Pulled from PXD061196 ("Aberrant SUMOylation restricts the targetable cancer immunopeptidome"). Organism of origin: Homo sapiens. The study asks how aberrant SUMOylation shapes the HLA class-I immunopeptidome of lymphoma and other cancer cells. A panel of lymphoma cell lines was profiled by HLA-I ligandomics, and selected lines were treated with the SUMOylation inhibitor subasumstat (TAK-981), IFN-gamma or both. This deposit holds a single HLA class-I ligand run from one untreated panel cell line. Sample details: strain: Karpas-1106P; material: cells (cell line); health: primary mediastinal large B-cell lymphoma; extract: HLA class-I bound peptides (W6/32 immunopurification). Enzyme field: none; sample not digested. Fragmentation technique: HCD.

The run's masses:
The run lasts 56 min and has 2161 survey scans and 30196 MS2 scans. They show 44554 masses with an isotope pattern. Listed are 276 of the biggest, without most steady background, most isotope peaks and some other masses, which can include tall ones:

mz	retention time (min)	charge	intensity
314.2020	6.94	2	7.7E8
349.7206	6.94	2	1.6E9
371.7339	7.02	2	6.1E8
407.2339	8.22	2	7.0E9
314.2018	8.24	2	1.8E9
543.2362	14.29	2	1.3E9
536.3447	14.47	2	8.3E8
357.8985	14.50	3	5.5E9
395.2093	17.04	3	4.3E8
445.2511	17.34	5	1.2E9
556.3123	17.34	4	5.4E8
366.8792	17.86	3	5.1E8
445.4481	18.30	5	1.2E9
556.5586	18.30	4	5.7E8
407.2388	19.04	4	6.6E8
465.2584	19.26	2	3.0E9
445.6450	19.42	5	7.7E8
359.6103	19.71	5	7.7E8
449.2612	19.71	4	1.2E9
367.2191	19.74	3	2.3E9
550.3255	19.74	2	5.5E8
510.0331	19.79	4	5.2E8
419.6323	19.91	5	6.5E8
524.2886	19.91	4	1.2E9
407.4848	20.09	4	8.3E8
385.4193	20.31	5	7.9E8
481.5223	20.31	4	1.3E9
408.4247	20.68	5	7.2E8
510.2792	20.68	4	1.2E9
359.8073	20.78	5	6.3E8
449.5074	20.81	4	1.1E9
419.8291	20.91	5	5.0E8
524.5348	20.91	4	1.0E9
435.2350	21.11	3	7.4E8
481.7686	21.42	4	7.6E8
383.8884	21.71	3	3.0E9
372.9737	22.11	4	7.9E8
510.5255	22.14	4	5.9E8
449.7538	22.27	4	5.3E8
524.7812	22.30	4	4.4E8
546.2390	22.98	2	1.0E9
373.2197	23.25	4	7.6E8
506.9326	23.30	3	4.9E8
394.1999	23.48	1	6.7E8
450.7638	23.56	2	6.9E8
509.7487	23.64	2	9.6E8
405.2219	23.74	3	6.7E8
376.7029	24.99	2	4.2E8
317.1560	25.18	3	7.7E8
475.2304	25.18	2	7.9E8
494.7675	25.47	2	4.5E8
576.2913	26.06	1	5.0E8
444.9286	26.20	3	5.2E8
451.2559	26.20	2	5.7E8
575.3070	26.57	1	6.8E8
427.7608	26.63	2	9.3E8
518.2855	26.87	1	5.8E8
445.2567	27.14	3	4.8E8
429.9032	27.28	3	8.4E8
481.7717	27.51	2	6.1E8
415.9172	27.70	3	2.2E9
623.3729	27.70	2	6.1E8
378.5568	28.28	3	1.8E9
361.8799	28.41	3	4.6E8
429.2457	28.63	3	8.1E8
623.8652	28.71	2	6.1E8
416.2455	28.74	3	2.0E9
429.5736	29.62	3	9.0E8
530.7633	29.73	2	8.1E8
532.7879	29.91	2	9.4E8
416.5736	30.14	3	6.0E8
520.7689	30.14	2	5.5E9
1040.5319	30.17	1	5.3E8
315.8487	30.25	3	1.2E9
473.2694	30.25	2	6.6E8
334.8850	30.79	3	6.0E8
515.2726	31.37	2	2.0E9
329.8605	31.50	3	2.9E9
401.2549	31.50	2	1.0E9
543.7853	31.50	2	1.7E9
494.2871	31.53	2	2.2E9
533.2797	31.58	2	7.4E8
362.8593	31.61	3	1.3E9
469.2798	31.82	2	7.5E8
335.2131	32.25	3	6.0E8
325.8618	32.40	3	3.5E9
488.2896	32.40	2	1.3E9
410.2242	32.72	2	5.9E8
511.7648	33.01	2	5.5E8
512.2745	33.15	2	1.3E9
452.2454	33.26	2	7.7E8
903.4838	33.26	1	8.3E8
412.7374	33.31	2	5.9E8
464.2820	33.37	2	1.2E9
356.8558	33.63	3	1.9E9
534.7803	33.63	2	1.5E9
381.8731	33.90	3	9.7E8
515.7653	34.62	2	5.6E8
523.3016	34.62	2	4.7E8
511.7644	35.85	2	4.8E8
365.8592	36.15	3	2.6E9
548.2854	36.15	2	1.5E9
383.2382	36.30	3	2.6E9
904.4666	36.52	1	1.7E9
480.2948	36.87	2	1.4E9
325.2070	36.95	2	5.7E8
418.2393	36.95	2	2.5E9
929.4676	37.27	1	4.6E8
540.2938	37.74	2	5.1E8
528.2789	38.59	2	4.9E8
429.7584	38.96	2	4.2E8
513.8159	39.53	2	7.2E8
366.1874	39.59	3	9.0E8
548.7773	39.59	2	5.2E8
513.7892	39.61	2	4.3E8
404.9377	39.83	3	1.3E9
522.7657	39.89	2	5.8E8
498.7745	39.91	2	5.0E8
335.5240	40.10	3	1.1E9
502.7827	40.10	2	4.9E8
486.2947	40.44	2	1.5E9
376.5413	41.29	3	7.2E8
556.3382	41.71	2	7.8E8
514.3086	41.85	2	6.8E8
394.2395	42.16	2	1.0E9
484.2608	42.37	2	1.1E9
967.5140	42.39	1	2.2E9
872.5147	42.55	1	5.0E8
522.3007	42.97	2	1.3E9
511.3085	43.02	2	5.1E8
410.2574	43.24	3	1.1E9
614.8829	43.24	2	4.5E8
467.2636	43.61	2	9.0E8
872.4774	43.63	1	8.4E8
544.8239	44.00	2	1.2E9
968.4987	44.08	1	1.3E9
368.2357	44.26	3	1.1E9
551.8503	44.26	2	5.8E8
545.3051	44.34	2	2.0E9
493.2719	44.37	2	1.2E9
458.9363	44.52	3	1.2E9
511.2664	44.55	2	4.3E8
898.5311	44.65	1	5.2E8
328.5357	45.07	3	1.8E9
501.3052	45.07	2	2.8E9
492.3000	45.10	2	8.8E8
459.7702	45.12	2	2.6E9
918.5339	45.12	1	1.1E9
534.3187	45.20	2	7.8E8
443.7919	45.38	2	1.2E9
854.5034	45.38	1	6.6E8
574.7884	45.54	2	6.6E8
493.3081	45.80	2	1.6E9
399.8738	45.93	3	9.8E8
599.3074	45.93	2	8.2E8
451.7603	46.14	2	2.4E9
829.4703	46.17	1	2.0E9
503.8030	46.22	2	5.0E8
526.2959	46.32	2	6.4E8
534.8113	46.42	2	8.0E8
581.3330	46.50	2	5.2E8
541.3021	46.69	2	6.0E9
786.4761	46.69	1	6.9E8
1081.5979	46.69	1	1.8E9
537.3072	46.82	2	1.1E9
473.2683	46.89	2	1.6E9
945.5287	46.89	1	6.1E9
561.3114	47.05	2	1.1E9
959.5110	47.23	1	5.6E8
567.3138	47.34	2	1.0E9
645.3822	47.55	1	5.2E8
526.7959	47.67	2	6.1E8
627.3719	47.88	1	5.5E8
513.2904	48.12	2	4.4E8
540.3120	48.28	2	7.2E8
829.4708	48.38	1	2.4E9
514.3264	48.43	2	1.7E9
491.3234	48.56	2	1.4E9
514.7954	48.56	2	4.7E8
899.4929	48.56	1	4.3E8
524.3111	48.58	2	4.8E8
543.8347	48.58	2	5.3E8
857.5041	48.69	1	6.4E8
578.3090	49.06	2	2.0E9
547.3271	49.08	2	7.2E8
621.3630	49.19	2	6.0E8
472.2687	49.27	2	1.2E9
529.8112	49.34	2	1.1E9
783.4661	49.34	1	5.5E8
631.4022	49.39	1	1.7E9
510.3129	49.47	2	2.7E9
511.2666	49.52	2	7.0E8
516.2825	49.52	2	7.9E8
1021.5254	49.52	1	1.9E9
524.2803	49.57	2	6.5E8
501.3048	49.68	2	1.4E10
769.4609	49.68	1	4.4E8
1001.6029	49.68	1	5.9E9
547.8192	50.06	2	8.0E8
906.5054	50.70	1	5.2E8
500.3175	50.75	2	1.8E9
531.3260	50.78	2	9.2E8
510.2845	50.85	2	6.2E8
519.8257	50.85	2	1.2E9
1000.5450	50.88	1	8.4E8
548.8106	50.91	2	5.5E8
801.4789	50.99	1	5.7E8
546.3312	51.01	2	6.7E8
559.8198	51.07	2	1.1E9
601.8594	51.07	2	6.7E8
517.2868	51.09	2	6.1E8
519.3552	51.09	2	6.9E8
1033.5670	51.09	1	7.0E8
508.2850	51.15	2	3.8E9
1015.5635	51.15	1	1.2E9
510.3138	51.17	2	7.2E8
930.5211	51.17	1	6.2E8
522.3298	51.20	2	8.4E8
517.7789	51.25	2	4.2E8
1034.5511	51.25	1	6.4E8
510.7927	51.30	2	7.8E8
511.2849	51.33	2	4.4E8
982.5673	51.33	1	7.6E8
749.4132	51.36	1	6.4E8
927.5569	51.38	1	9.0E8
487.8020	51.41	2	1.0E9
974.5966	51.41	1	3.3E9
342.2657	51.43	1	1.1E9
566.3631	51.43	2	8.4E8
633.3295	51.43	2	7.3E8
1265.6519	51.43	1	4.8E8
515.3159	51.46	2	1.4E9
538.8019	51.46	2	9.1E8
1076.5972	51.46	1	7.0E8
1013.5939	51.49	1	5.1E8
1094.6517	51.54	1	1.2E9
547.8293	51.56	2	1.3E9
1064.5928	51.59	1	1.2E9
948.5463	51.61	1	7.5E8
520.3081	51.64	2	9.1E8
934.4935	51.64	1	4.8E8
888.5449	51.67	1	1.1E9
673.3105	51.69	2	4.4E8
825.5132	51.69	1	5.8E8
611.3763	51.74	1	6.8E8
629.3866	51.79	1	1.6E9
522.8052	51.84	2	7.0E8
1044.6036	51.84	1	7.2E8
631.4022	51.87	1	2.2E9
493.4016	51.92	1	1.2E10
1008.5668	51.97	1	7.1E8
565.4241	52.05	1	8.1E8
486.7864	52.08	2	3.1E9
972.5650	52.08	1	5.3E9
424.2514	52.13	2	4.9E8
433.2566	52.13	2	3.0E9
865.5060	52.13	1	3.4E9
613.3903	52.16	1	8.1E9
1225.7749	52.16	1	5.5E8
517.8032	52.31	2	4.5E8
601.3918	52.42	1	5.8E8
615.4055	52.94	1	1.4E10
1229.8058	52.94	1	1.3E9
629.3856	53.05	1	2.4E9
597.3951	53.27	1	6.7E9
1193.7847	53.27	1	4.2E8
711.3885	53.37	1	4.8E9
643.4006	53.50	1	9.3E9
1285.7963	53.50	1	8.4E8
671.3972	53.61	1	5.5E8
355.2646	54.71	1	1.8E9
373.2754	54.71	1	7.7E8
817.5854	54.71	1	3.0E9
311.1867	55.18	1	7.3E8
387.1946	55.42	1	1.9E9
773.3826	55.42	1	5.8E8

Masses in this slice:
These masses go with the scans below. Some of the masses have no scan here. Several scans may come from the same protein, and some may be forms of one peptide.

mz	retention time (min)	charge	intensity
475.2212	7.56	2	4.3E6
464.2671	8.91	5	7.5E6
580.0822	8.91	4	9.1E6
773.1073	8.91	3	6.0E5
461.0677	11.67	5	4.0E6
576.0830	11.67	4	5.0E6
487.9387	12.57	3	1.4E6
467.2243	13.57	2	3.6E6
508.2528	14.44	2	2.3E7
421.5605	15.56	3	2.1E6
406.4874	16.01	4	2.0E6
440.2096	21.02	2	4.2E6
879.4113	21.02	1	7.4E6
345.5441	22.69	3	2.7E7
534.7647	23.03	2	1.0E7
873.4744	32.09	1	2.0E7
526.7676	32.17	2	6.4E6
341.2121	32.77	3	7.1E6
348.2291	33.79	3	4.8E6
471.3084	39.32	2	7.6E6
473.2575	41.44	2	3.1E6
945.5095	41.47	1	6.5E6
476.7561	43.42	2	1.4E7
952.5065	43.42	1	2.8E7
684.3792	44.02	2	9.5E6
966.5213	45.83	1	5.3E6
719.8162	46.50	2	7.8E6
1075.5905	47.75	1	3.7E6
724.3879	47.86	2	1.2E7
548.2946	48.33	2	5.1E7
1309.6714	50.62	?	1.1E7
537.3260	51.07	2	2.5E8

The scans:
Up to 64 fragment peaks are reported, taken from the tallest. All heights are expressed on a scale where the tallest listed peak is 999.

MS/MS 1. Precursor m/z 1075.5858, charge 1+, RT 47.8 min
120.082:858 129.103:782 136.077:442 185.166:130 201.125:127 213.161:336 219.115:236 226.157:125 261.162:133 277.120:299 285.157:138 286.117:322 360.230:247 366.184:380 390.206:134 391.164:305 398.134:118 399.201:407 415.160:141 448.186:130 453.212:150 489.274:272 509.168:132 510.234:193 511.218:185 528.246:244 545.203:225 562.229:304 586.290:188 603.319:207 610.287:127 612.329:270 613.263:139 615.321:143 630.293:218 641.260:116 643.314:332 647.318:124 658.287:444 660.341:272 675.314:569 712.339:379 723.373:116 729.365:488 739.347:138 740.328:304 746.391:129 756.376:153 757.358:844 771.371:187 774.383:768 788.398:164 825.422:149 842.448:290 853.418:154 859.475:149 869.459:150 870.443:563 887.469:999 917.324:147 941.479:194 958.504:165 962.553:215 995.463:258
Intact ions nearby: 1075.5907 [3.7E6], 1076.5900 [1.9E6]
Top hit: VLFENGNIAV 99%
Protein: General transcription factor 3C polypeptide 4 (GTF3C4, Q9UKN8)
Interpreted peaks:
mz,ion
120.082,imm. F
185.166,a2
213.161,b2
285.157,int GNI
286.117,int NGN
360.230,b3
390.206,int LFE
391.164,int FEN
399.201,int NGNI
415.160,int ENGN
448.186,int FENG
489.274,b4
586.290,b5-NH3
603.319,b5
643.314,b6-NH3
660.341,b6
746.391,a7
756.376,b7-H2O
757.358,b7-NH3
774.383,b7
859.475,a8
869.459,b8-H2O
870.443,b8-NH3
887.469,b8
941.479,b9-NH3
958.504,b9

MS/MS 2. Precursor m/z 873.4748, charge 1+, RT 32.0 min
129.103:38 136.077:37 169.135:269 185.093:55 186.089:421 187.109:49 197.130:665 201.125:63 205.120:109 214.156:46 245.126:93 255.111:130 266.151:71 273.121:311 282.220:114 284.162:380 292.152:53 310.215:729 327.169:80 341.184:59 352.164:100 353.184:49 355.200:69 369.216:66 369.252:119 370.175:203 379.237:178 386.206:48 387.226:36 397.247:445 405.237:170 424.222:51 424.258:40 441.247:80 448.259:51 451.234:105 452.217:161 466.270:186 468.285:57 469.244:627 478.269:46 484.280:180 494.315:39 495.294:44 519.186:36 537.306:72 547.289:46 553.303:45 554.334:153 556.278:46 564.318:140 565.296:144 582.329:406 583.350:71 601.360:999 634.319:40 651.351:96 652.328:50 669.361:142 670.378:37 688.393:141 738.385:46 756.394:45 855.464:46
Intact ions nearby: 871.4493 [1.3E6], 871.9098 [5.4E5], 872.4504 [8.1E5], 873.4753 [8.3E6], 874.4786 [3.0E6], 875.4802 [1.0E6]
Top hit: NASPVISSV 99%
Protein: Msx2-interacting protein (SPEN, Q96T58)
Interpreted peaks:
mz,ion
169.135,int PV-CO
185.093,int SP
186.089,b2
187.109,y2-H2O
197.130,int PV
201.125,int IS
205.120,y2
245.126,a3
266.151,int SPV-H2O
273.121,b3
284.162,int SPV
292.152,y3
310.215,int PVI
352.164,b4-H2O
355.200,int ASPV
370.175,b4
387.226,y4-H2O
397.247,int SPVI
405.237,y4
441.247,a5
451.234,b5-H2O
452.217,b5-NH3
469.244,b5
484.280,int PVISS
554.334,a6
564.318,b6-H2O
565.296,b6-NH3
582.329,b6
583.350,y6-H2O
601.360,y6
651.351,b7-H2O
669.361,b7
670.378,y7-H2O
688.393,y7
738.385,b8-H2O
756.394,b8
855.464,parent-H2O

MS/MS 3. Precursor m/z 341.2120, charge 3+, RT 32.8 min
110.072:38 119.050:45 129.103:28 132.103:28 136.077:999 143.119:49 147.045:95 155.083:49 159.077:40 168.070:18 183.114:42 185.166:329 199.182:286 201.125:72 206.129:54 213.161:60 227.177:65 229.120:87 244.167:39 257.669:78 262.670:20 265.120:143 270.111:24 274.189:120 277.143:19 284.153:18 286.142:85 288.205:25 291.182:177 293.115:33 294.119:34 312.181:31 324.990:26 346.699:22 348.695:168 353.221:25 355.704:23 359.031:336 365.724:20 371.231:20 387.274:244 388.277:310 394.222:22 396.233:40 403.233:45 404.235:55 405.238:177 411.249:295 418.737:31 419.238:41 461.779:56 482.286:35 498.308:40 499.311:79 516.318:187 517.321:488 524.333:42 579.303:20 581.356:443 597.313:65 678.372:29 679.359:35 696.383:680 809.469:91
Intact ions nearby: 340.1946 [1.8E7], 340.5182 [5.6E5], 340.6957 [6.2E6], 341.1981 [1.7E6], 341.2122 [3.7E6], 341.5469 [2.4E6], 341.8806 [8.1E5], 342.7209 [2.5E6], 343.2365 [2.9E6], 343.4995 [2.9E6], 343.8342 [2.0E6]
Top hit: VLLDGIHRV 99%
Protein: von Willebrand factor A domain-containing protein 8 (VWA8, A3KMH1)
Interpreted peaks:
mz,ion
110.072,imm. H
185.166,a2
206.129,y3^2+
213.161,b2
262.670,y4^2+
274.189,y2
286.142,int LDG
291.182,y5^2+
348.695,y6^2+
394.222,y3-NH3
396.233,y7-H2O^2+
405.238,y7^2+
411.249,y3
461.779,y8^2+
524.333,y4
581.356,y5
678.372,y6-H2O
679.359,y6-NH3
696.383,y6
809.469,y7

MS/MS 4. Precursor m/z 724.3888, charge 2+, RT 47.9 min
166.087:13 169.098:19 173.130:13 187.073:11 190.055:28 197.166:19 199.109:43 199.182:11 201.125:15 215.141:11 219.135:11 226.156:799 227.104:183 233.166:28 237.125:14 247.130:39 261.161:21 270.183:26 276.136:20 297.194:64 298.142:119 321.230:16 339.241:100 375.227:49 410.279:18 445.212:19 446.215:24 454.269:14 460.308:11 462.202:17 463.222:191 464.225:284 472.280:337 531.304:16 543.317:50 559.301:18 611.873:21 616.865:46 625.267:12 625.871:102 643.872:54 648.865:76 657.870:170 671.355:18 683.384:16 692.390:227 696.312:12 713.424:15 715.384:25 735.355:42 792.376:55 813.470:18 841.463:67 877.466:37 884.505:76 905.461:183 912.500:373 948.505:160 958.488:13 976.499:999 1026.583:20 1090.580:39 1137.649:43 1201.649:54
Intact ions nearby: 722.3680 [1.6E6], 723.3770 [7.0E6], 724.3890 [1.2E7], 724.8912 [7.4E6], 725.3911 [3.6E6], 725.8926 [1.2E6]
Top hit: [Acetyl]-M[Oxidation]FRIEGLAPKLD 99%
Protein: Mitochondrial import receptor subunit TOM5 homolog (TOMM5, Q8N4H5)
Interpreted peaks:
mz,ion
190.055,b1
247.130,y2
297.194,int APK
339.241,int PKL
375.227,y3
410.279,int LAPK
454.269,y4-H2O
472.280,y4
543.317,y5
648.865,b11-H2O^2+
657.870,b11^2+
671.355,b5-CH4SO
692.390,parent-CH4SO^2+
713.424,y7
715.384,parent-H2O^2+
735.355,b5
792.376,b6
841.463,b7-CH4SO
877.466,a7
905.461,b7
912.500,b8-CH4SO
948.505,a8
958.488,b8-H2O
976.499,b8
1137.649,b10-CH4SO
1201.649,b10

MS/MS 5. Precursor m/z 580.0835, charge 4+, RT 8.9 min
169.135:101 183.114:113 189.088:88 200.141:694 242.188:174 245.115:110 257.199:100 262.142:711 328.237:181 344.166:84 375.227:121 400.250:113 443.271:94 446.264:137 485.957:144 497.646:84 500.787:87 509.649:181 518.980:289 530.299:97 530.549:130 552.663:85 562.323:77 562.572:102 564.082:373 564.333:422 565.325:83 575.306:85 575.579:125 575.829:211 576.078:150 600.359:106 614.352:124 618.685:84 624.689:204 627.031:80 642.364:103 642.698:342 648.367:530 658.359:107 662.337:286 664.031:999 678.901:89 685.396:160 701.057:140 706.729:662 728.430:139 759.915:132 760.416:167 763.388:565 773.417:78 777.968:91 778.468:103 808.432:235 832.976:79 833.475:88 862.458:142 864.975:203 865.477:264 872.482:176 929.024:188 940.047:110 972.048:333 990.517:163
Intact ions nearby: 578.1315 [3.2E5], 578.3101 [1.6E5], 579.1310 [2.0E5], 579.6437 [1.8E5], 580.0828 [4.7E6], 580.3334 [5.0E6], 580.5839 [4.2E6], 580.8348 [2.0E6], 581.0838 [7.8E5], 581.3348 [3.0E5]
Top hit: AKKPVM[Oxidation]KGAKSGKGAVTSEALKD 99%
Protein: Large ribosomal subunit protein mL54 (MRPL54, Q6P161)
Interpreted peaks:
mz,ion
183.114,b2-NH3
189.088,int TS
200.141,b2
242.188,int LK
245.115,y2-NH3
257.199,int KK
262.142,y2
328.237,b3
344.166,int PVM[Oxidation]
375.227,y3
400.250,b7^2+
443.271,b13^3+
446.264,y4
485.957,b15^3+
518.980,b16^3+
530.299,y21^4+
530.549,y21^4+ M+1
552.663,b17^3+
562.323,y22^4+
562.572,y22^4+ M+1
564.082,parent-CH4SO^4+
564.333,parent-CH4SO^4+ M+1
575.306,y5
575.579,parent-H2O^4+
575.829,parent-NH3^4+
576.078,parent-NH3^4+ M+1
600.359,b12^2+
624.689,b19^3+
648.367,b20^3+
662.337,y6
664.031,y20^3+
706.729,y21^3+
728.430,b15^2+
759.915,y16^2+
760.416,y16^2+ M+1
763.388,y7
777.968,b16^2+
778.468,b16^2+ M+1
862.458,y8
972.048,b20^2+
990.517,y10

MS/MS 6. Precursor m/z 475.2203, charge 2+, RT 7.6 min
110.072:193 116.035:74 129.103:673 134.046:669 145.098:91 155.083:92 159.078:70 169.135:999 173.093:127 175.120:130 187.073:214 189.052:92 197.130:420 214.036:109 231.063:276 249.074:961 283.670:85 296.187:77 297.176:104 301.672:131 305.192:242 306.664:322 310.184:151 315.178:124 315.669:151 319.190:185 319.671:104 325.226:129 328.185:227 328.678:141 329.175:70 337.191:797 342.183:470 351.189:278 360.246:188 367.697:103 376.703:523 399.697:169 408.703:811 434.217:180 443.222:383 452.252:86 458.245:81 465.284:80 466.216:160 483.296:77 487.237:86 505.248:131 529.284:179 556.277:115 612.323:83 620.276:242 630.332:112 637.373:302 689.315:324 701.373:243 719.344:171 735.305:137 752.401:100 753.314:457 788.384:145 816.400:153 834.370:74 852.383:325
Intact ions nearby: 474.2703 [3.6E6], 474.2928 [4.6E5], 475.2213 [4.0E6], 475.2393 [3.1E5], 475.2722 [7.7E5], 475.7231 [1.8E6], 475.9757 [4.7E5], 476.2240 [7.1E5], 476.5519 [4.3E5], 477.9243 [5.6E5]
Top hit: PVKGM[Oxidation]TADD 99%
Protein: Phosphatidylinositol transfer protein alpha isoform (PITPNA, Q00169)
Interpreted peaks:
mz,ion
116.035,y1-H2O
134.046,y1
145.098,int TA-CO
155.083,int TA-H2O
159.078,int AD-CO
169.135,a2
173.093,int TA
187.073,int AD
197.130,b2
231.063,y2-H2O
249.074,y2
306.664,b6-H2O^2+
315.669,b6^2+
325.226,b3
342.183,b7-H2O^2+
351.189,b7^2+
399.697,b8-H2O^2+
408.703,b8^2+
443.222,parent-CH4SO^2+
465.284,b5-CH4SO
466.216,parent-H2O^2+
529.284,b5
612.323,b6-H2O
630.332,b6
637.373,b7-CH4SO
689.315,y7-CH4SO
701.373,b7
735.305,y7-H2O
752.401,b8-CH4SO
753.314,y7
788.384,y8-CH4SO
816.400,b8
834.370,y8-H2O
852.383,y8

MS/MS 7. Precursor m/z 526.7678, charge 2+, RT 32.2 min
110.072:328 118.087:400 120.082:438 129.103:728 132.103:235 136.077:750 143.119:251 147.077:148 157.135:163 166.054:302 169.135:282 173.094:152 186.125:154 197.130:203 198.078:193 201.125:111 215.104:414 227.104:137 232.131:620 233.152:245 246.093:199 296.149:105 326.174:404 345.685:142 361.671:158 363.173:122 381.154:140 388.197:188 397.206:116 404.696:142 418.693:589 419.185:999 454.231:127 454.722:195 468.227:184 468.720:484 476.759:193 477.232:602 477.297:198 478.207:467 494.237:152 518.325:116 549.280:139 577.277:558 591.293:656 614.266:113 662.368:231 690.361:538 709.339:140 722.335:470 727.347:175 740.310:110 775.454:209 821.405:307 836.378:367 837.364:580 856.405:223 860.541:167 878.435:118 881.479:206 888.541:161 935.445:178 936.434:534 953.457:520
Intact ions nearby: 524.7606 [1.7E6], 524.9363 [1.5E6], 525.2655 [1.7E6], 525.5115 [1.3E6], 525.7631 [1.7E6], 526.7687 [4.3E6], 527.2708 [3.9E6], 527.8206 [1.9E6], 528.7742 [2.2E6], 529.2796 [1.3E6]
Top hit: VPNEHIMNV 99%
Protein: Nucleosome-remodeling factor subunit BPTF (BPTF, Q12830)
Interpreted peaks:
mz,ion
110.072,imm. H
118.087,y1
169.135,a2
197.130,b2
215.104,y2-NH3
232.131,y2
345.685,b6^2+
363.173,y3
381.154,int NEH
468.227,b8^2+
468.720,y8-NH3^2+
477.232,y8^2+
478.207,int PNEH
494.237,int NEHI
549.280,a5
577.277,b5
591.293,int PNEHI
662.368,a6
690.361,b6
722.335,int PNEHIM
821.405,b7
856.405,y7
935.445,b8
936.434,y8-NH3
953.457,y8

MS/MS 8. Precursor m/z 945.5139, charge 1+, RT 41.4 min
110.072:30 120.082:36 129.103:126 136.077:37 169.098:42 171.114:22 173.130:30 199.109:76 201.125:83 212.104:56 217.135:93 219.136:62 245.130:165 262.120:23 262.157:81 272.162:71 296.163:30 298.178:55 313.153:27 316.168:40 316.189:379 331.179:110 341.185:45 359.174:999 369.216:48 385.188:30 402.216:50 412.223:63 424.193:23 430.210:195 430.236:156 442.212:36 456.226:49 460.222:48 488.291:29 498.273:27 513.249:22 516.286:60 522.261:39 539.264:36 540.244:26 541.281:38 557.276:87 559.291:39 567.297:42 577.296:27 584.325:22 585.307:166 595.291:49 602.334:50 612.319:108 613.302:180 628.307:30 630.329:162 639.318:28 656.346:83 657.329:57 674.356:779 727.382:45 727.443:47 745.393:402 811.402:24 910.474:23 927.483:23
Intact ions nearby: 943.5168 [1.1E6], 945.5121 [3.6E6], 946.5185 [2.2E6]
Top hit: TVAPFNPTV 99%
Protein: S100P-binding protein (S100PBP, Q96BU1)
Interpreted peaks:
mz,ion
120.082,imm. F
169.098,int AP
171.114,int VA
173.130,a2
199.109,int PT
201.125,b2
212.104,int NP
217.135,int PF-CO
219.136,y2
245.130,int PF
262.120,int FN
272.162,b3
298.178,y3-H2O
313.153,int NPT
316.168,int APF
316.189,y3
359.174,int PFN
369.216,b4
412.223,y4-H2O
430.210,int APFN
430.236,y4
456.226,int PFNP
460.222,int FNPT
488.291,a5
498.273,b5-H2O
516.286,b5
557.276,int PFNPT
559.291,y5-H2O
602.334,a6
612.319,b6-H2O
613.302,b6-NH3
630.329,b6
656.346,y6-H2O
657.329,y6-NH3
674.356,y6
727.382,b7
745.393,y7
811.402,b8-NH3

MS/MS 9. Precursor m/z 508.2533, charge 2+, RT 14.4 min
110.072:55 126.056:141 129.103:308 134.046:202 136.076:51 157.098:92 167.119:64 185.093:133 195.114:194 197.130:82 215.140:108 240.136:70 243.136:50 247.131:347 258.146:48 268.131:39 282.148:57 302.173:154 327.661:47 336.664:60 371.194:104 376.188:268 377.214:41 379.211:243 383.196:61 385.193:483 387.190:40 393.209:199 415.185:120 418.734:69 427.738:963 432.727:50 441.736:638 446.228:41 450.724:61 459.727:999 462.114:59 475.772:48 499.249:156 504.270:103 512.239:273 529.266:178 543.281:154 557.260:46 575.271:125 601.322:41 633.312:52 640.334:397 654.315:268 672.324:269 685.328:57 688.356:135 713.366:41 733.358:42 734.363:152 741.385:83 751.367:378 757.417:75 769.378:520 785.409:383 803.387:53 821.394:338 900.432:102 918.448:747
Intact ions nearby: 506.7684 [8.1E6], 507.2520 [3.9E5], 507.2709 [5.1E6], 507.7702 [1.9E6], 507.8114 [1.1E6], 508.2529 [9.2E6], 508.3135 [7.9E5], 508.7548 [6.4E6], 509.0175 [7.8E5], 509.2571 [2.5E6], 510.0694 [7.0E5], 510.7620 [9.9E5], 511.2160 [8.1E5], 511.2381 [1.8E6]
Top hit: PPSTEKEID 99%
Protein: Serine/Arginine-related protein 53 (RSRC1, Q96IZ7)
Interpreted peaks:
mz,ion
134.046,y1
157.098,int PS-CO
167.119,a2
185.093,int PS
195.114,b2
215.140,int EI-CO
240.136,int EK-H2O
243.136,int EI
247.131,y2
258.146,int EK
282.148,b3
376.188,b7-H2O^2+
383.196,b4
385.193,b7^2+
387.190,int EKE
415.185,int PSTE
432.727,b8-H2O^2+
441.736,b8^2+
446.228,int STEK
450.724,y8-H2O^2+
459.727,y8^2+
499.249,parent-H2O^2+
504.270,y4
512.239,b5
543.281,int PSTEK
633.312,y5
640.334,b6
672.324,int PSTEKE
734.363,y6
741.385,a7
751.367,b7-H2O
769.378,b7
803.387,y7-H2O
821.394,y7
900.432,y8-H2O
918.448,y8

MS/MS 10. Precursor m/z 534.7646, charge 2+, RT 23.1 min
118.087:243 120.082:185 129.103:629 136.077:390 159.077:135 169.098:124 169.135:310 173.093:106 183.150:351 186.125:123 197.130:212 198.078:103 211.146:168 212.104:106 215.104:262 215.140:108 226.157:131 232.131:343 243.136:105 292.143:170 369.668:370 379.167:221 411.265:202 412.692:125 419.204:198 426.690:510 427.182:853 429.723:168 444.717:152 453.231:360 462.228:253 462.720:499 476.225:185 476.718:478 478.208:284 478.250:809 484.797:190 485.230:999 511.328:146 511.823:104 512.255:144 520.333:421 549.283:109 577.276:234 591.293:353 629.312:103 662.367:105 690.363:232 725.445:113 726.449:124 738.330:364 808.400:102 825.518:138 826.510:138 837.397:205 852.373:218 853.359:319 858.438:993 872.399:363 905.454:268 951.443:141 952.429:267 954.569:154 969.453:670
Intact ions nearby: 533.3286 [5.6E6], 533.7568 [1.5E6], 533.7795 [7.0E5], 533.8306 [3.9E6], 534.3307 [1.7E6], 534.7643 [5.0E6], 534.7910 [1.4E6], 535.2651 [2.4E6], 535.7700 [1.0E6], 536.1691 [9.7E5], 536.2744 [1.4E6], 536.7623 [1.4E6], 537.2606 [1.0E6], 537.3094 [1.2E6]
Compared with scan 7, the neutral mass is about 15.99 Da heavier. Recurring here: scan 7's b2, b5, b6, y1 and y2. Shifted by that mass, divided by the ion's charge: scan 7's b7 to 837.397, b8 to 951.443, b8^2+ to 476.225, y3 to 379.167, y7 to 872.399.
Top hit: VPNEHIM[Oxidation]NV 99%
Protein: Nucleosome-remodeling factor subunit BPTF (BPTF, Q12830)
Interpreted peaks:
mz,ion
118.087,y1
169.135,a2
197.130,b2
215.104,y2-NH3
232.131,y2
379.167,y3
419.204,b7^2+
453.231,y8-CH4SO^2+
476.225,b8^2+
476.718,y8-NH3^2+
478.208,int PNEH
485.230,y8^2+
549.283,a5
577.276,b5
591.293,int PNEHI
629.312,y5
662.367,a6
690.363,b6
738.330,int PNEHIM[Oxidation]
808.400,y7-CH4SO
837.397,b7
872.399,y7
905.454,y8-CH4SO
951.443,b8
952.429,y8-NH3
969.453,y8

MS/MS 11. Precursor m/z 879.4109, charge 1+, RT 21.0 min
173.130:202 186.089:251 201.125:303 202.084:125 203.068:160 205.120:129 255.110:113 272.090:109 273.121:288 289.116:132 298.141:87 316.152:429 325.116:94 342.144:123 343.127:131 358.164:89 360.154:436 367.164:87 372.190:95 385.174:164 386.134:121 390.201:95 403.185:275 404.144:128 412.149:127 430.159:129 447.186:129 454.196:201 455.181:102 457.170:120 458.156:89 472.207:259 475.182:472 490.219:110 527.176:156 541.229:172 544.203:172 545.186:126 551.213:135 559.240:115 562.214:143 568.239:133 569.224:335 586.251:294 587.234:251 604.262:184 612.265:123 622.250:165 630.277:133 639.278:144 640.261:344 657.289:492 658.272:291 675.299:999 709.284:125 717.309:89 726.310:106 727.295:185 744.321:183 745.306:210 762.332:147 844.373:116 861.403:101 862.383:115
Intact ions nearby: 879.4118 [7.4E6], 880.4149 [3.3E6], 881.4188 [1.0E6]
Top hit: SLDSSNASV 99%
Protein: Calcium/calmodulin-dependent protein kinase type 1D (CAMK1D, Q8IU85)
Interpreted peaks:
mz,ion
173.130,a2
186.089,int NA
201.125,b2
202.084,int SN
203.068,int DS
205.120,y2
255.110,int SNA-H2O
273.121,int SNA
289.116,int SSN
316.152,b3
360.154,int SSNA
372.190,y4-H2O
385.174,b4-H2O
390.201,y4
403.185,b4
404.144,int DSSN
472.207,b5-H2O
490.219,b5
586.251,b6-H2O
587.234,b6-NH3
604.262,b6
657.289,b7-H2O
658.272,b7-NH3
675.299,b7
744.321,b8-H2O
745.306,b8-NH3
762.332,b8
861.403,parent-H2O
862.383,parent-NH3

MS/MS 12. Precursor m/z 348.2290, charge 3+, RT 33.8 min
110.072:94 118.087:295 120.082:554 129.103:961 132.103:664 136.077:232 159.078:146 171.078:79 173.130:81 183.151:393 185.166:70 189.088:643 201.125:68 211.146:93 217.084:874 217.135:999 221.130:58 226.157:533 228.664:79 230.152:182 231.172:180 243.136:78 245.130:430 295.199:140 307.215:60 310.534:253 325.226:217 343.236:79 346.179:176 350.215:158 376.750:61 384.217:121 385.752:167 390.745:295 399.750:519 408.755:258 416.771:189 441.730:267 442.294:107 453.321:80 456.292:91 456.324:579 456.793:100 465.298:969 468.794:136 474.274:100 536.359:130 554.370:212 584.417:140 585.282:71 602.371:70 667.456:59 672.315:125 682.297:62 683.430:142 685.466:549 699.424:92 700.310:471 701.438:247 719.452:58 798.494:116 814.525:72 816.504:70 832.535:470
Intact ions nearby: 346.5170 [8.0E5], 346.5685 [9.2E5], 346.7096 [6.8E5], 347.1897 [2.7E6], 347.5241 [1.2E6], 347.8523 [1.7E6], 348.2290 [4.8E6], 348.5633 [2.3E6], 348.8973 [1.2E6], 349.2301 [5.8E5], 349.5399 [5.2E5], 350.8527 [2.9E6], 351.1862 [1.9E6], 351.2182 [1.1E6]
Top hit: LPFTKPKVI 99%
Protein: Zinc finger protein 354A (ZNF354A, O60765)
Interpreted peaks:
mz,ion
120.082,imm. F
132.103,y1
183.151,a2
211.146,b2
228.664,y4^2+
231.172,y2
310.534,y8^3+
325.226,int PKV
343.236,y6^2+
346.179,int PFT
416.771,y7^2+
453.321,int KPKV
456.292,b8^2+
456.324,y4
456.793,b8^2+ M+1
465.298,y8^2+
474.274,int PFTK
584.417,y5
667.456,y6-H2O
685.466,y6
699.424,int PFTKPK
814.525,y7-H2O
832.535,y7

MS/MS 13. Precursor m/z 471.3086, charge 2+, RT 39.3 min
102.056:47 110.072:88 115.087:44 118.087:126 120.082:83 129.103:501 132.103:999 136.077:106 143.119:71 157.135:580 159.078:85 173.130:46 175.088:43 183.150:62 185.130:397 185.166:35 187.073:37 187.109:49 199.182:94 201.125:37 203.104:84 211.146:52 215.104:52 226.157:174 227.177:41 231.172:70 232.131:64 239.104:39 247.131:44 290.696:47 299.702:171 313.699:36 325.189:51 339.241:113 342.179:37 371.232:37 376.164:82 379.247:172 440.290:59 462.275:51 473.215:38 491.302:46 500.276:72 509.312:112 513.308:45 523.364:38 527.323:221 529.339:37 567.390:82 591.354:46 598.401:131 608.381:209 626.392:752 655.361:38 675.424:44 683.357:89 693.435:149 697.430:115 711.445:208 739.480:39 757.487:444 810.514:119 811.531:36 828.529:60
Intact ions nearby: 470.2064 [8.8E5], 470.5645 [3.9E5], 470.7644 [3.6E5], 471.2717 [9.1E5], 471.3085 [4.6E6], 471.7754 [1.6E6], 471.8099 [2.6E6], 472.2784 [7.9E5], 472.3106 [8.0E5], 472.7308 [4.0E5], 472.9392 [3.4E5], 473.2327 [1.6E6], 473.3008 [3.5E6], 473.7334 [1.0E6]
Top hit: IAPKITSVI 98%
Protein: Msx2-interacting protein (SPEN, Q96T58)
Interpreted peaks:
mz,ion
132.103,y1
157.135,a2
185.130,b2
187.109,int SV
226.157,int PK
231.172,y2
339.241,int PKI
379.247,y7^2+
440.290,int PKIT
523.364,b5
527.323,int PKITS
626.392,int PKITSV
693.435,b7-H2O
711.445,b7
739.480,y7-H2O
757.487,y7
810.514,b8
828.529,y8

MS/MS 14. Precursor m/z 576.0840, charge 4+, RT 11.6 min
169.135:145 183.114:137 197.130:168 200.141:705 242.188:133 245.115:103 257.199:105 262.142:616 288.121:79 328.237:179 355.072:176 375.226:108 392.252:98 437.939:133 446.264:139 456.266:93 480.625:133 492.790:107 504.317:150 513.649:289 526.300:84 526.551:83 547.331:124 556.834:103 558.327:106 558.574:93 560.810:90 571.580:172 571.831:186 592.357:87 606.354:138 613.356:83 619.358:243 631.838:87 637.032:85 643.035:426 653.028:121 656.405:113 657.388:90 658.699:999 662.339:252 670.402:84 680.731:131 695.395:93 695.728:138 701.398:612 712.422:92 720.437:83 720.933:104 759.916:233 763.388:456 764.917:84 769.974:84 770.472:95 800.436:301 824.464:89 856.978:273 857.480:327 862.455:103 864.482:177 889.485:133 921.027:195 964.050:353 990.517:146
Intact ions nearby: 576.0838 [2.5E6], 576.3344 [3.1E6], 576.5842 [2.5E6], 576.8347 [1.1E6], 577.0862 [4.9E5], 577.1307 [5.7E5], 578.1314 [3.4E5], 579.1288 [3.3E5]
Relative to scan 5, the neutral mass is about 16.00 Da lighter. Recurring here: that scan's y2, y3, y4, y6, y7, y8, y10 and y16^2+. Shifted by that mass, divided by the ion's charge: that scan's b7^2+ to 392.252, b12^2+ to 592.357, b13^3+ to 437.939, b15^2+ to 720.437, b15^3+ to 480.625.
Top hit: AKKPVMKGAKSGKGAVTSEALKD 99%
Protein: Large ribosomal subunit protein mL54 (MRPL54, Q6P161)
Interpreted peaks:
mz,ion
169.135,int PV-CO
183.114,b2-NH3
197.130,int PV
200.141,b2
242.188,int LK
245.115,y2-NH3
257.199,int KK
262.142,y2
288.121,int SEA
328.237,b3
375.226,y3
392.252,b7^2+
437.939,b13^3+
446.264,y4
456.266,int KPVM
480.625,b15^3+
513.649,b16^3+
526.300,y21^4+
526.551,y21^4+ M+1
547.331,b17^3+
558.327,y22^4+
558.574,y22^4+ M+1
571.580,parent-H2O^4+
571.831,parent-NH3^4+
592.357,b12^2+
619.358,b19^3+
631.838,y13^2+
643.035,b20^3+
656.405,b13^2+
658.699,y20^3+
662.339,y6
680.731,b21^3+
701.398,y21^3+
720.437,b15^2+
720.933,b15^2+ M+1
759.916,y16^2+
763.388,y7
769.974,b16^2+
770.472,b16^2+ M+1
862.455,y8
889.485,y18^2+
964.050,b20^2+
990.517,y10

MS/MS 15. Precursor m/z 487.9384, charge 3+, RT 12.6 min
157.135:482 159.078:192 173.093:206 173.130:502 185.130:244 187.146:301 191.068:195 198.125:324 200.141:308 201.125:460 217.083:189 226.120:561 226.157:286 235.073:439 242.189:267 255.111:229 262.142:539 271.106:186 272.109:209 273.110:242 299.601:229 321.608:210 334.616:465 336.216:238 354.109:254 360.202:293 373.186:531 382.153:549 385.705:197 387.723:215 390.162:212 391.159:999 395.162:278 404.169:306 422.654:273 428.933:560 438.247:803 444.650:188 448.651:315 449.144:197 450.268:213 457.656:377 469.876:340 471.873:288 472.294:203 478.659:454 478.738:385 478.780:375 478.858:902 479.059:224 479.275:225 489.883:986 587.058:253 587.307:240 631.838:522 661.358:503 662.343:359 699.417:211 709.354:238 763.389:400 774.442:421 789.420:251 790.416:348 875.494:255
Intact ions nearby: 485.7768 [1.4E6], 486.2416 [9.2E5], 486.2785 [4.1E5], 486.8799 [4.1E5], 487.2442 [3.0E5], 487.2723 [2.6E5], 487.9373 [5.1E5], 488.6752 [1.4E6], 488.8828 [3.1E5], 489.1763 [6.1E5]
Against scan 14, the neutral mass is about 839.51 Da lighter. Shared peaks include scan 14's b2, y2, y6, y7 and y13^2+.
Top hit: AKSGKGAVTSEALKD 90%
Protein: Large ribosomal subunit protein mL54 (MRPL54, Q6P161)
Interpreted peaks:
mz,ion
200.141,b2
262.142,y2
472.294,b5
631.838,y13^2+
662.343,y6
699.417,b8
763.389,y7

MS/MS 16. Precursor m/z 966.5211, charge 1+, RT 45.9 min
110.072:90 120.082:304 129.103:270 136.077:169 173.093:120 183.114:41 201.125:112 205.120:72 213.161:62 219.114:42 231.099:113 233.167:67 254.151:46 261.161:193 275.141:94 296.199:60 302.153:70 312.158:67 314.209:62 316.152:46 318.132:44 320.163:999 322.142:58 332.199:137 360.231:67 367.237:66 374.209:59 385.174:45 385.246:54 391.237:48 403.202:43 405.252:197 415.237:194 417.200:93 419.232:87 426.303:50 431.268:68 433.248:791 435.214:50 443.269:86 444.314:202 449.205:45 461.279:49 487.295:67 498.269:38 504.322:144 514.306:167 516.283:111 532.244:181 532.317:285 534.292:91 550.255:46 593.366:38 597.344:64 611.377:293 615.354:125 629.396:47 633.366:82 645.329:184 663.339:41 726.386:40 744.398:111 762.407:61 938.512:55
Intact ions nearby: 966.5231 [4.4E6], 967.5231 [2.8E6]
Top hit: TAFLVTESV 99%
Protein: Separin (ESPL1, Q14674)
Interpreted peaks:
mz,ion
120.082,imm. F
173.093,b2
183.114,int VT-H2O
201.125,int VT
205.120,y2
213.161,int LV
219.114,int AF
231.099,int TE
233.167,int FL-CO
261.161,int FL
296.199,int LVT-H2O
314.209,int LVT
316.152,y3-H2O
318.132,int TES
320.163,b3
332.199,int AFL
360.231,int FLV
405.252,a4
415.237,b4-H2O
417.200,y4-H2O
431.268,int AFLV
433.248,b4
435.214,y4
461.279,int FLVT
504.322,a5
514.306,b5-H2O
532.317,b5
615.354,b6-H2O
633.366,b6
744.398,b7-H2O
762.407,b7

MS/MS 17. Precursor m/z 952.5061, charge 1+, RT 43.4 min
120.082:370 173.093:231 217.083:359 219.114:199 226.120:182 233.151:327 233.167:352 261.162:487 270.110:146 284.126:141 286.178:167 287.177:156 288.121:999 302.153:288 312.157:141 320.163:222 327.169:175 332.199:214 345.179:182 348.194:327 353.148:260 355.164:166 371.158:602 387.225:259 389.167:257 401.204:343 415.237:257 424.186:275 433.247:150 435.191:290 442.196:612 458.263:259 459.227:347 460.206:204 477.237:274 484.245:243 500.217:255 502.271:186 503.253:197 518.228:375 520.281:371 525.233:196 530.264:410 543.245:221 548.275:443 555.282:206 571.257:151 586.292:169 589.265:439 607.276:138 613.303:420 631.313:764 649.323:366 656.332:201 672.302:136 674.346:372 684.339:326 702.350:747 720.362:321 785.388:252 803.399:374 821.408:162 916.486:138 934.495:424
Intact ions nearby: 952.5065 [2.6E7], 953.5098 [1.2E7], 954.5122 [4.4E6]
Top hit: FLSEATATL 99%
Protein: Protein-serine O-palmitoleoyltransferase porcupine (PORCN, Q9H237)
Interpreted peaks:
mz,ion
120.082,imm. F
233.151,y2
233.167,a2
261.162,b2
270.110,int SEA-H2O
286.178,y3-H2O
288.121,int SEA
345.179,int ATAT
348.194,b3
387.225,y4-H2O
389.167,int SEAT
401.204,int LSEA
458.263,y5-H2O
459.227,b4-H2O
477.237,b4
520.281,a5
530.264,b5-H2O
548.275,b5
631.313,b6-H2O
649.323,b6
674.346,y7-H2O
702.350,b7-H2O
720.362,b7
803.399,b8-H2O
821.408,b8
934.495,parent-H2O

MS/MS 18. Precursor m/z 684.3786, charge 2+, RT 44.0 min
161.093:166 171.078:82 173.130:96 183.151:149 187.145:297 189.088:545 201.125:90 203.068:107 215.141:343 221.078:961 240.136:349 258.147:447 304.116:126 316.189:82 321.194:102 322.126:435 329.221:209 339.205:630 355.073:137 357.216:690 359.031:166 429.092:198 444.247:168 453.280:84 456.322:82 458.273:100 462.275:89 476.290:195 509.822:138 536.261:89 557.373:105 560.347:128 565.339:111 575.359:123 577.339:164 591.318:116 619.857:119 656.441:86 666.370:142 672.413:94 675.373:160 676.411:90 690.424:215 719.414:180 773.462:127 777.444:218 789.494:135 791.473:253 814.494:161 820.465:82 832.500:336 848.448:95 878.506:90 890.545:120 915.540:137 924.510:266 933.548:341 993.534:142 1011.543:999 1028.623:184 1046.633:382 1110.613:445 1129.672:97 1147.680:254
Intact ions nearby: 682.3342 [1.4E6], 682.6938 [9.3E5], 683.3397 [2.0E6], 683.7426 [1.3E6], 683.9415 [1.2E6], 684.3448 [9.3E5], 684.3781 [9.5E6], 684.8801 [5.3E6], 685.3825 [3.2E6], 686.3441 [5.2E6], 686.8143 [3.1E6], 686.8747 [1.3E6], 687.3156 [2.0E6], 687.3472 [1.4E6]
Top hit: [Acetyl]-SKVSFKITLTSD 99%
Protein: Ubiquitin-fold modifier 1 (UFM1, P61960)
Interpreted peaks:
mz,ion
161.093,int TS-CO
171.078,int TS-H2O
187.145,int IT-CO
189.088,int TS
203.068,y2-H2O
215.141,int IT
221.078,y2
240.136,b2-H2O
258.147,b2
304.116,y3-H2O
316.189,int TLT
322.126,y3
329.221,a3
339.205,b3-H2O
357.216,b3
444.247,b4
456.322,int KITL
458.273,b8-H2O^2+
462.275,int KVSF
476.290,int SFKI
536.261,y5
565.339,b10-H2O^2+
591.318,b5
619.857,y11^2+
675.373,parent-H2O^2+
719.414,b6
777.444,y7
814.494,b7-H2O
832.500,b7
915.540,b8-H2O
924.510,y8
933.548,b8
993.534,y9-H2O
1011.543,y9
1028.623,b9-H2O
1046.633,b9
1110.613,y10
1129.672,b10-H2O
1147.680,b10

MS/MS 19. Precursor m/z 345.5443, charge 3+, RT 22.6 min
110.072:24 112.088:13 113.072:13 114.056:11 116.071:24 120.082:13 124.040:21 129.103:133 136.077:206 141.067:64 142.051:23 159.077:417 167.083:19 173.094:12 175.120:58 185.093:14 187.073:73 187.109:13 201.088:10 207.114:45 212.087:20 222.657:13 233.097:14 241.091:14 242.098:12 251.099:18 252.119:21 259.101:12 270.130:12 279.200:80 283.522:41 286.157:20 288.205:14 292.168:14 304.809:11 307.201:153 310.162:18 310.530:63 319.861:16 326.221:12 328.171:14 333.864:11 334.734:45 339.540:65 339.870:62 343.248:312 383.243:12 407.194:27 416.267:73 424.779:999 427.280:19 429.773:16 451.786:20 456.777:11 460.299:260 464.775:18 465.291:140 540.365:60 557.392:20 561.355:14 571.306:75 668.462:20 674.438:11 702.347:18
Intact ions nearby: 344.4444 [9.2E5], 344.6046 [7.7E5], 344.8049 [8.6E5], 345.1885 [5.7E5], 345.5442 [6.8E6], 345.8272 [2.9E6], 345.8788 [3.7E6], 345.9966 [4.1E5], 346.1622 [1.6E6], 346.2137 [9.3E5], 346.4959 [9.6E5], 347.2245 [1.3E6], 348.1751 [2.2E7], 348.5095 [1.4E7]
Top hit: DAYKIRIR 99%
Protein: GTP-binding protein Rit1 (RIT1, Q92963)
Interpreted peaks:
mz,ion
112.088,imm. R-NH3
136.077,imm. Y
159.077,a2
175.120,y1
187.073,b2
222.657,y3^2+
279.200,y4^2+
283.522,y6^3+
288.205,y2
292.168,int YK
307.201,y7^3+
334.734,y5-NH3^2+
339.540,parent-H2O^3+
339.870,parent-NH3^3+
343.248,y5^2+
416.267,y6-NH3^2+
424.779,y6^2+
427.280,y3-NH3
451.786,y7-NH3^2+
460.299,y7^2+
540.365,y4-NH3
557.392,y4
561.355,int YKIR
668.462,y5-NH3

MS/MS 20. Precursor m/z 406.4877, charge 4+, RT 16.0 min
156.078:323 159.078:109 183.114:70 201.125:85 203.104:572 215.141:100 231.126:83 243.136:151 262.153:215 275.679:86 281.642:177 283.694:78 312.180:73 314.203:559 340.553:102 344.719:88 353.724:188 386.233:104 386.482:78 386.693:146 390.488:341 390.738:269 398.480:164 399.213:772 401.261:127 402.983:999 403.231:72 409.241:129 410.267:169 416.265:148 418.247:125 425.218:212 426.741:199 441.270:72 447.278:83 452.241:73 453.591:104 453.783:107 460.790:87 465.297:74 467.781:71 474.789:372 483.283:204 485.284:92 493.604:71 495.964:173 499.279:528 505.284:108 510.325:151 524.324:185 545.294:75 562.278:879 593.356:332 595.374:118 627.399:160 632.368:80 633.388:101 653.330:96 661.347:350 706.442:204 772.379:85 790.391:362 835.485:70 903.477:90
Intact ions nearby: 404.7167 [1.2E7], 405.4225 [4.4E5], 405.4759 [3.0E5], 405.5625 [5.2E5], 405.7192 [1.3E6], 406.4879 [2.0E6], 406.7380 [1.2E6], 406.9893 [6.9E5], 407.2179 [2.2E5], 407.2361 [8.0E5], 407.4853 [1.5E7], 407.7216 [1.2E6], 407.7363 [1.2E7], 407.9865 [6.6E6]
Top hit: M[Oxidation]LRQIIGQAKKHPS 90%
Protein: Cytochrome c oxidase subunit NDUFA4 (NDUFA4, O00483)
Interpreted peaks:
mz,ion
203.104,y2
386.233,b6^2+
390.488,parent-CH4SO^4+
390.738,parent-CH4SO^4+ M+1
426.741,y8^2+
483.283,y9^2+
505.284,b9-H2O^2+
545.294,b4
633.388,b11-H2O^2+

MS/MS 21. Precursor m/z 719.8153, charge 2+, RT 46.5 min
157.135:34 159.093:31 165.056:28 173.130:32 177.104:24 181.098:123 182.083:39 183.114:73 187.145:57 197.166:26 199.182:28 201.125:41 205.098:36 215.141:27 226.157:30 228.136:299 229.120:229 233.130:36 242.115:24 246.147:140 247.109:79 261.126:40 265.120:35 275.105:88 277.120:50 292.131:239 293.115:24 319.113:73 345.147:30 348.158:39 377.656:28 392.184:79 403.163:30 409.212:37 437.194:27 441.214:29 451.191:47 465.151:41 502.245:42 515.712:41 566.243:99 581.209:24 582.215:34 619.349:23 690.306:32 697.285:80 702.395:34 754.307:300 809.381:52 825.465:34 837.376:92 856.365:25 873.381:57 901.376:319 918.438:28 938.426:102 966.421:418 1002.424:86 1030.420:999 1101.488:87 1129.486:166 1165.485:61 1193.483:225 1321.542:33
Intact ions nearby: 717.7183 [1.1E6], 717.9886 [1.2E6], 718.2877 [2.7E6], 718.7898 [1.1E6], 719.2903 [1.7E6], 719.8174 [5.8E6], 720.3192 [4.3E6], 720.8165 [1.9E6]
Top hit: RM[Oxidation]FDMGFEYQV 99%
Protein: ATP-dependent RNA helicase DDX42 (DDX42, Q86XP3)
Interpreted peaks:
mz,ion
177.104,int GF-CO
205.098,int GF
228.136,y2-H2O
229.120,y2-NH3
246.147,y2
265.120,int EY-CO
275.105,int EY-H2O
277.120,int FE
292.131,int YQ
293.115,int EY
377.656,b6^2+
392.184,y3-NH3
409.212,y3
451.191,b7^2+
502.245,b4-CH4SO
515.712,b8^2+
566.243,b4
690.306,b6-CH4SO
697.285,b5
754.307,b6
837.376,b7-CH4SO
856.365,y7-NH3
873.381,y7
901.376,b7
966.421,b8-CH4SO
1002.424,a8
1030.420,b8
1129.486,b9-CH4SO
1165.485,a9
1193.483,b9
1321.542,b10

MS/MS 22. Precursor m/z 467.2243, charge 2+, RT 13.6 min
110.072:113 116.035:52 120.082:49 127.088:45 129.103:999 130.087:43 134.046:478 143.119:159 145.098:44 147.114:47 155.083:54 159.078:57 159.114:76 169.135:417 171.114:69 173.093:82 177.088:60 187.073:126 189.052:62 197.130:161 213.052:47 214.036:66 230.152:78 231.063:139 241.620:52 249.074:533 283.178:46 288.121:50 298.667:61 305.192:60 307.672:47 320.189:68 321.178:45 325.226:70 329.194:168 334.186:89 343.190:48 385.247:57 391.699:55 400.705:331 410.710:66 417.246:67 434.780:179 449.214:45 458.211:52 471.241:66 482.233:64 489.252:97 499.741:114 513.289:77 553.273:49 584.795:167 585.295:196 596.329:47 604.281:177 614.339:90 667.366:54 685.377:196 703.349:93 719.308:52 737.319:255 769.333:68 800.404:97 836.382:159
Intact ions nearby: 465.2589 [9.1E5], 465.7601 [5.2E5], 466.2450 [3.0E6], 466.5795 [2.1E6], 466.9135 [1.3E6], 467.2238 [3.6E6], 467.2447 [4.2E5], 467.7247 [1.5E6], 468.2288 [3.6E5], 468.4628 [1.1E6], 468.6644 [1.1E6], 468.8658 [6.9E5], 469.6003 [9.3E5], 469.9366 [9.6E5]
Compared with scan 6, this peptide measures about 15.99 Da lighter. Recurring here: that scan's b2, b3, y1 and y2. Moved by the same mass, divided by the ion's charge: scan 6's b5 to 513.289, b6 to 614.339, b6^2+ to 307.672, b7 to 685.377, b7^2+ to 343.190.
Top hit: PVKGMTADD 99%
Protein: Phosphatidylinositol transfer protein alpha isoform (PITPNA, Q00169)
Interpreted peaks:
mz,ion
116.035,y1-H2O
134.046,y1
145.098,int TA-CO
155.083,int TA-H2O
159.078,int AD-CO
169.135,a2
173.093,int TA
187.073,int AD
197.130,b2
231.063,y2-H2O
249.074,y2
288.121,int TAD
298.667,b6-H2O^2+
307.672,b6^2+
325.226,b3
334.186,b7-H2O^2+
343.190,b7^2+
391.699,b8-H2O^2+
400.705,b8^2+
513.289,b5
596.329,b6-H2O
614.339,b6
667.366,b7-H2O
685.377,b7
719.308,y7-H2O
737.319,y7
800.404,b8
836.382,y8

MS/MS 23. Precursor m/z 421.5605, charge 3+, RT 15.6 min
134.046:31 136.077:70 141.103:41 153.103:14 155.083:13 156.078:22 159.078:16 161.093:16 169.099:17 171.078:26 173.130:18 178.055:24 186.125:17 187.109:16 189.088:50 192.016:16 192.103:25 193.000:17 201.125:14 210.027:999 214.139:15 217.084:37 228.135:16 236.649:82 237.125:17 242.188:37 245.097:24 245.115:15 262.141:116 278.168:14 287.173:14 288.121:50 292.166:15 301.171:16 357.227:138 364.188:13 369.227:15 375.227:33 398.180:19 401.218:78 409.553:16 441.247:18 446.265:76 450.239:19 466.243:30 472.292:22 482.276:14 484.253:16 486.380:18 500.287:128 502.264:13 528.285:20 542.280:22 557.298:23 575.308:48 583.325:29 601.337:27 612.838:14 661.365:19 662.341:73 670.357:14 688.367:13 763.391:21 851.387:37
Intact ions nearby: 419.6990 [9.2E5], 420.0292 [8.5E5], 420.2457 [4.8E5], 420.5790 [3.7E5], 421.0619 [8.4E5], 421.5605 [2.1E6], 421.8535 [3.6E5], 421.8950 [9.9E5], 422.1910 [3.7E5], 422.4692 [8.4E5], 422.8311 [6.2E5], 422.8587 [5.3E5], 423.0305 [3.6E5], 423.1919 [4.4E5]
Relative to scan 15, the neutral mass is about 199.13 Da lighter. Recurring here: scan 15's y2, y6 and y7. Shifted by that mass: scan 15's b8 to 500.287 (b6 here).
Top hit: SGKGAVTSEALKD 99%
Protein: Large ribosomal subunit protein mL54 (MRPL54, Q6P161)
Interpreted peaks:
mz,ion
134.046,y1
228.135,int GAV
245.115,y2-NH3
262.141,y2
288.121,int SEA
292.166,b7-H2O^2+
301.171,b7^2+
375.227,y3
401.218,b5
446.265,y4
472.292,a6
482.276,b6-H2O
500.287,b6
557.298,y5-H2O
575.308,y5
583.325,b7-H2O
601.337,b7
662.341,y6
670.357,b8-H2O
688.367,b8
763.391,y7

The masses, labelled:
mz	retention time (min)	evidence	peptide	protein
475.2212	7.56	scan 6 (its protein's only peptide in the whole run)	PVKGM[Oxidation]TADD	PITPNA (rests on one peptide)
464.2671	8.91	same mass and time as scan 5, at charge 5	AKKPVM[Oxidation]KGAKSGKGAVTSEALKD	MRPL54
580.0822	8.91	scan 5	AKKPVM[Oxidation]KGAKSGKGAVTSEALKD	MRPL54
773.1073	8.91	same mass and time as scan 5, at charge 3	AKKPVM[Oxidation]KGAKSGKGAVTSEALKD	MRPL54
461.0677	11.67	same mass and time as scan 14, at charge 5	AKKPVMKGAKSGKGAVTSEALKD	MRPL54
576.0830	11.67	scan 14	AKKPVMKGAKSGKGAVTSEALKD	MRPL54
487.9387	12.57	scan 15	AKSGKGAVTSEALKD	MRPL54
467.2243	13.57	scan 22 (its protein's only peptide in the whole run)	PVKGMTADD	PITPNA (rests on one peptide)
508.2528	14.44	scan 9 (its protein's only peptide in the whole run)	PPSTEKEID	RSRC1 (rests on one peptide)
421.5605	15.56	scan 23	SGKGAVTSEALKD	MRPL54
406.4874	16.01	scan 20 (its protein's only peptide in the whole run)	M[Oxidation]LRQIIGQAKKHPS	NDUFA4 (rests on one peptide)
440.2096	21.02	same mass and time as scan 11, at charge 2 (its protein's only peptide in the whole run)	SLDSSNASV	CAMK1D (rests on one peptide)
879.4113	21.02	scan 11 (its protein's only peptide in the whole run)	SLDSSNASV	CAMK1D (rests on one peptide)
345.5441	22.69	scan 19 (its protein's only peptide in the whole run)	DAYKIRIR	RIT1 (rests on one peptide)
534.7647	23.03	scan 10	VPNEHIM[Oxidation]NV	BPTF
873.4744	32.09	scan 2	NASPVISSV	SPEN
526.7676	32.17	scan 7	VPNEHIMNV	BPTF
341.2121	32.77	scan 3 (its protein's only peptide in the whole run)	VLLDGIHRV	VWA8 (rests on one peptide)
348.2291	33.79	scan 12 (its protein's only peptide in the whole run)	LPFTKPKVI	ZNF354A (rests on one peptide)
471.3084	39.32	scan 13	IAPKITSVI	SPEN
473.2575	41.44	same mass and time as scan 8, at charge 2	TVAPFNPTV	S100PBP
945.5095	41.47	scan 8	TVAPFNPTV	S100PBP
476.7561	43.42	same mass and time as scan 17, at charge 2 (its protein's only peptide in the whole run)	FLSEATATL	PORCN (rests on one peptide)
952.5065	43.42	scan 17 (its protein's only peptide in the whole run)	FLSEATATL	PORCN (rests on one peptide)
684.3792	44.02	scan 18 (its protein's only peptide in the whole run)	[Acetyl]-SKVSFKITLTSD	UFM1 (rests on one peptide)
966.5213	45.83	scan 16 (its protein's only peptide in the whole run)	TAFLVTESV	ESPL1 (rests on one peptide)
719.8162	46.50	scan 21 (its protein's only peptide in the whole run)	RM[Oxidation]FDMGFEYQV	DDX42 (rests on one peptide)
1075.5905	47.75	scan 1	VLFENGNIAV	GTF3C4
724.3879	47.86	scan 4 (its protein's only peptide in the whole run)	[Acetyl]-M[Oxidation]FRIEGLAPKLD	TOMM5 (rests on one peptide)
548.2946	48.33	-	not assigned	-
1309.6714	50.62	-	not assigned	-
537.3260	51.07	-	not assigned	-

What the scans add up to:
- Scans 2 and 13: 2 peptides of Msx2-interacting protein (SPEN, Q96T58). These scans cover residues 2614-2622 and 2894-2902 of its 3664 residues.
- Scans 5, 14, 15 and 23: 3 peptides of Large ribosomal subunit protein mL54 (MRPL54, Q6P161). These scans cover residues 36-58 of its 138 residues.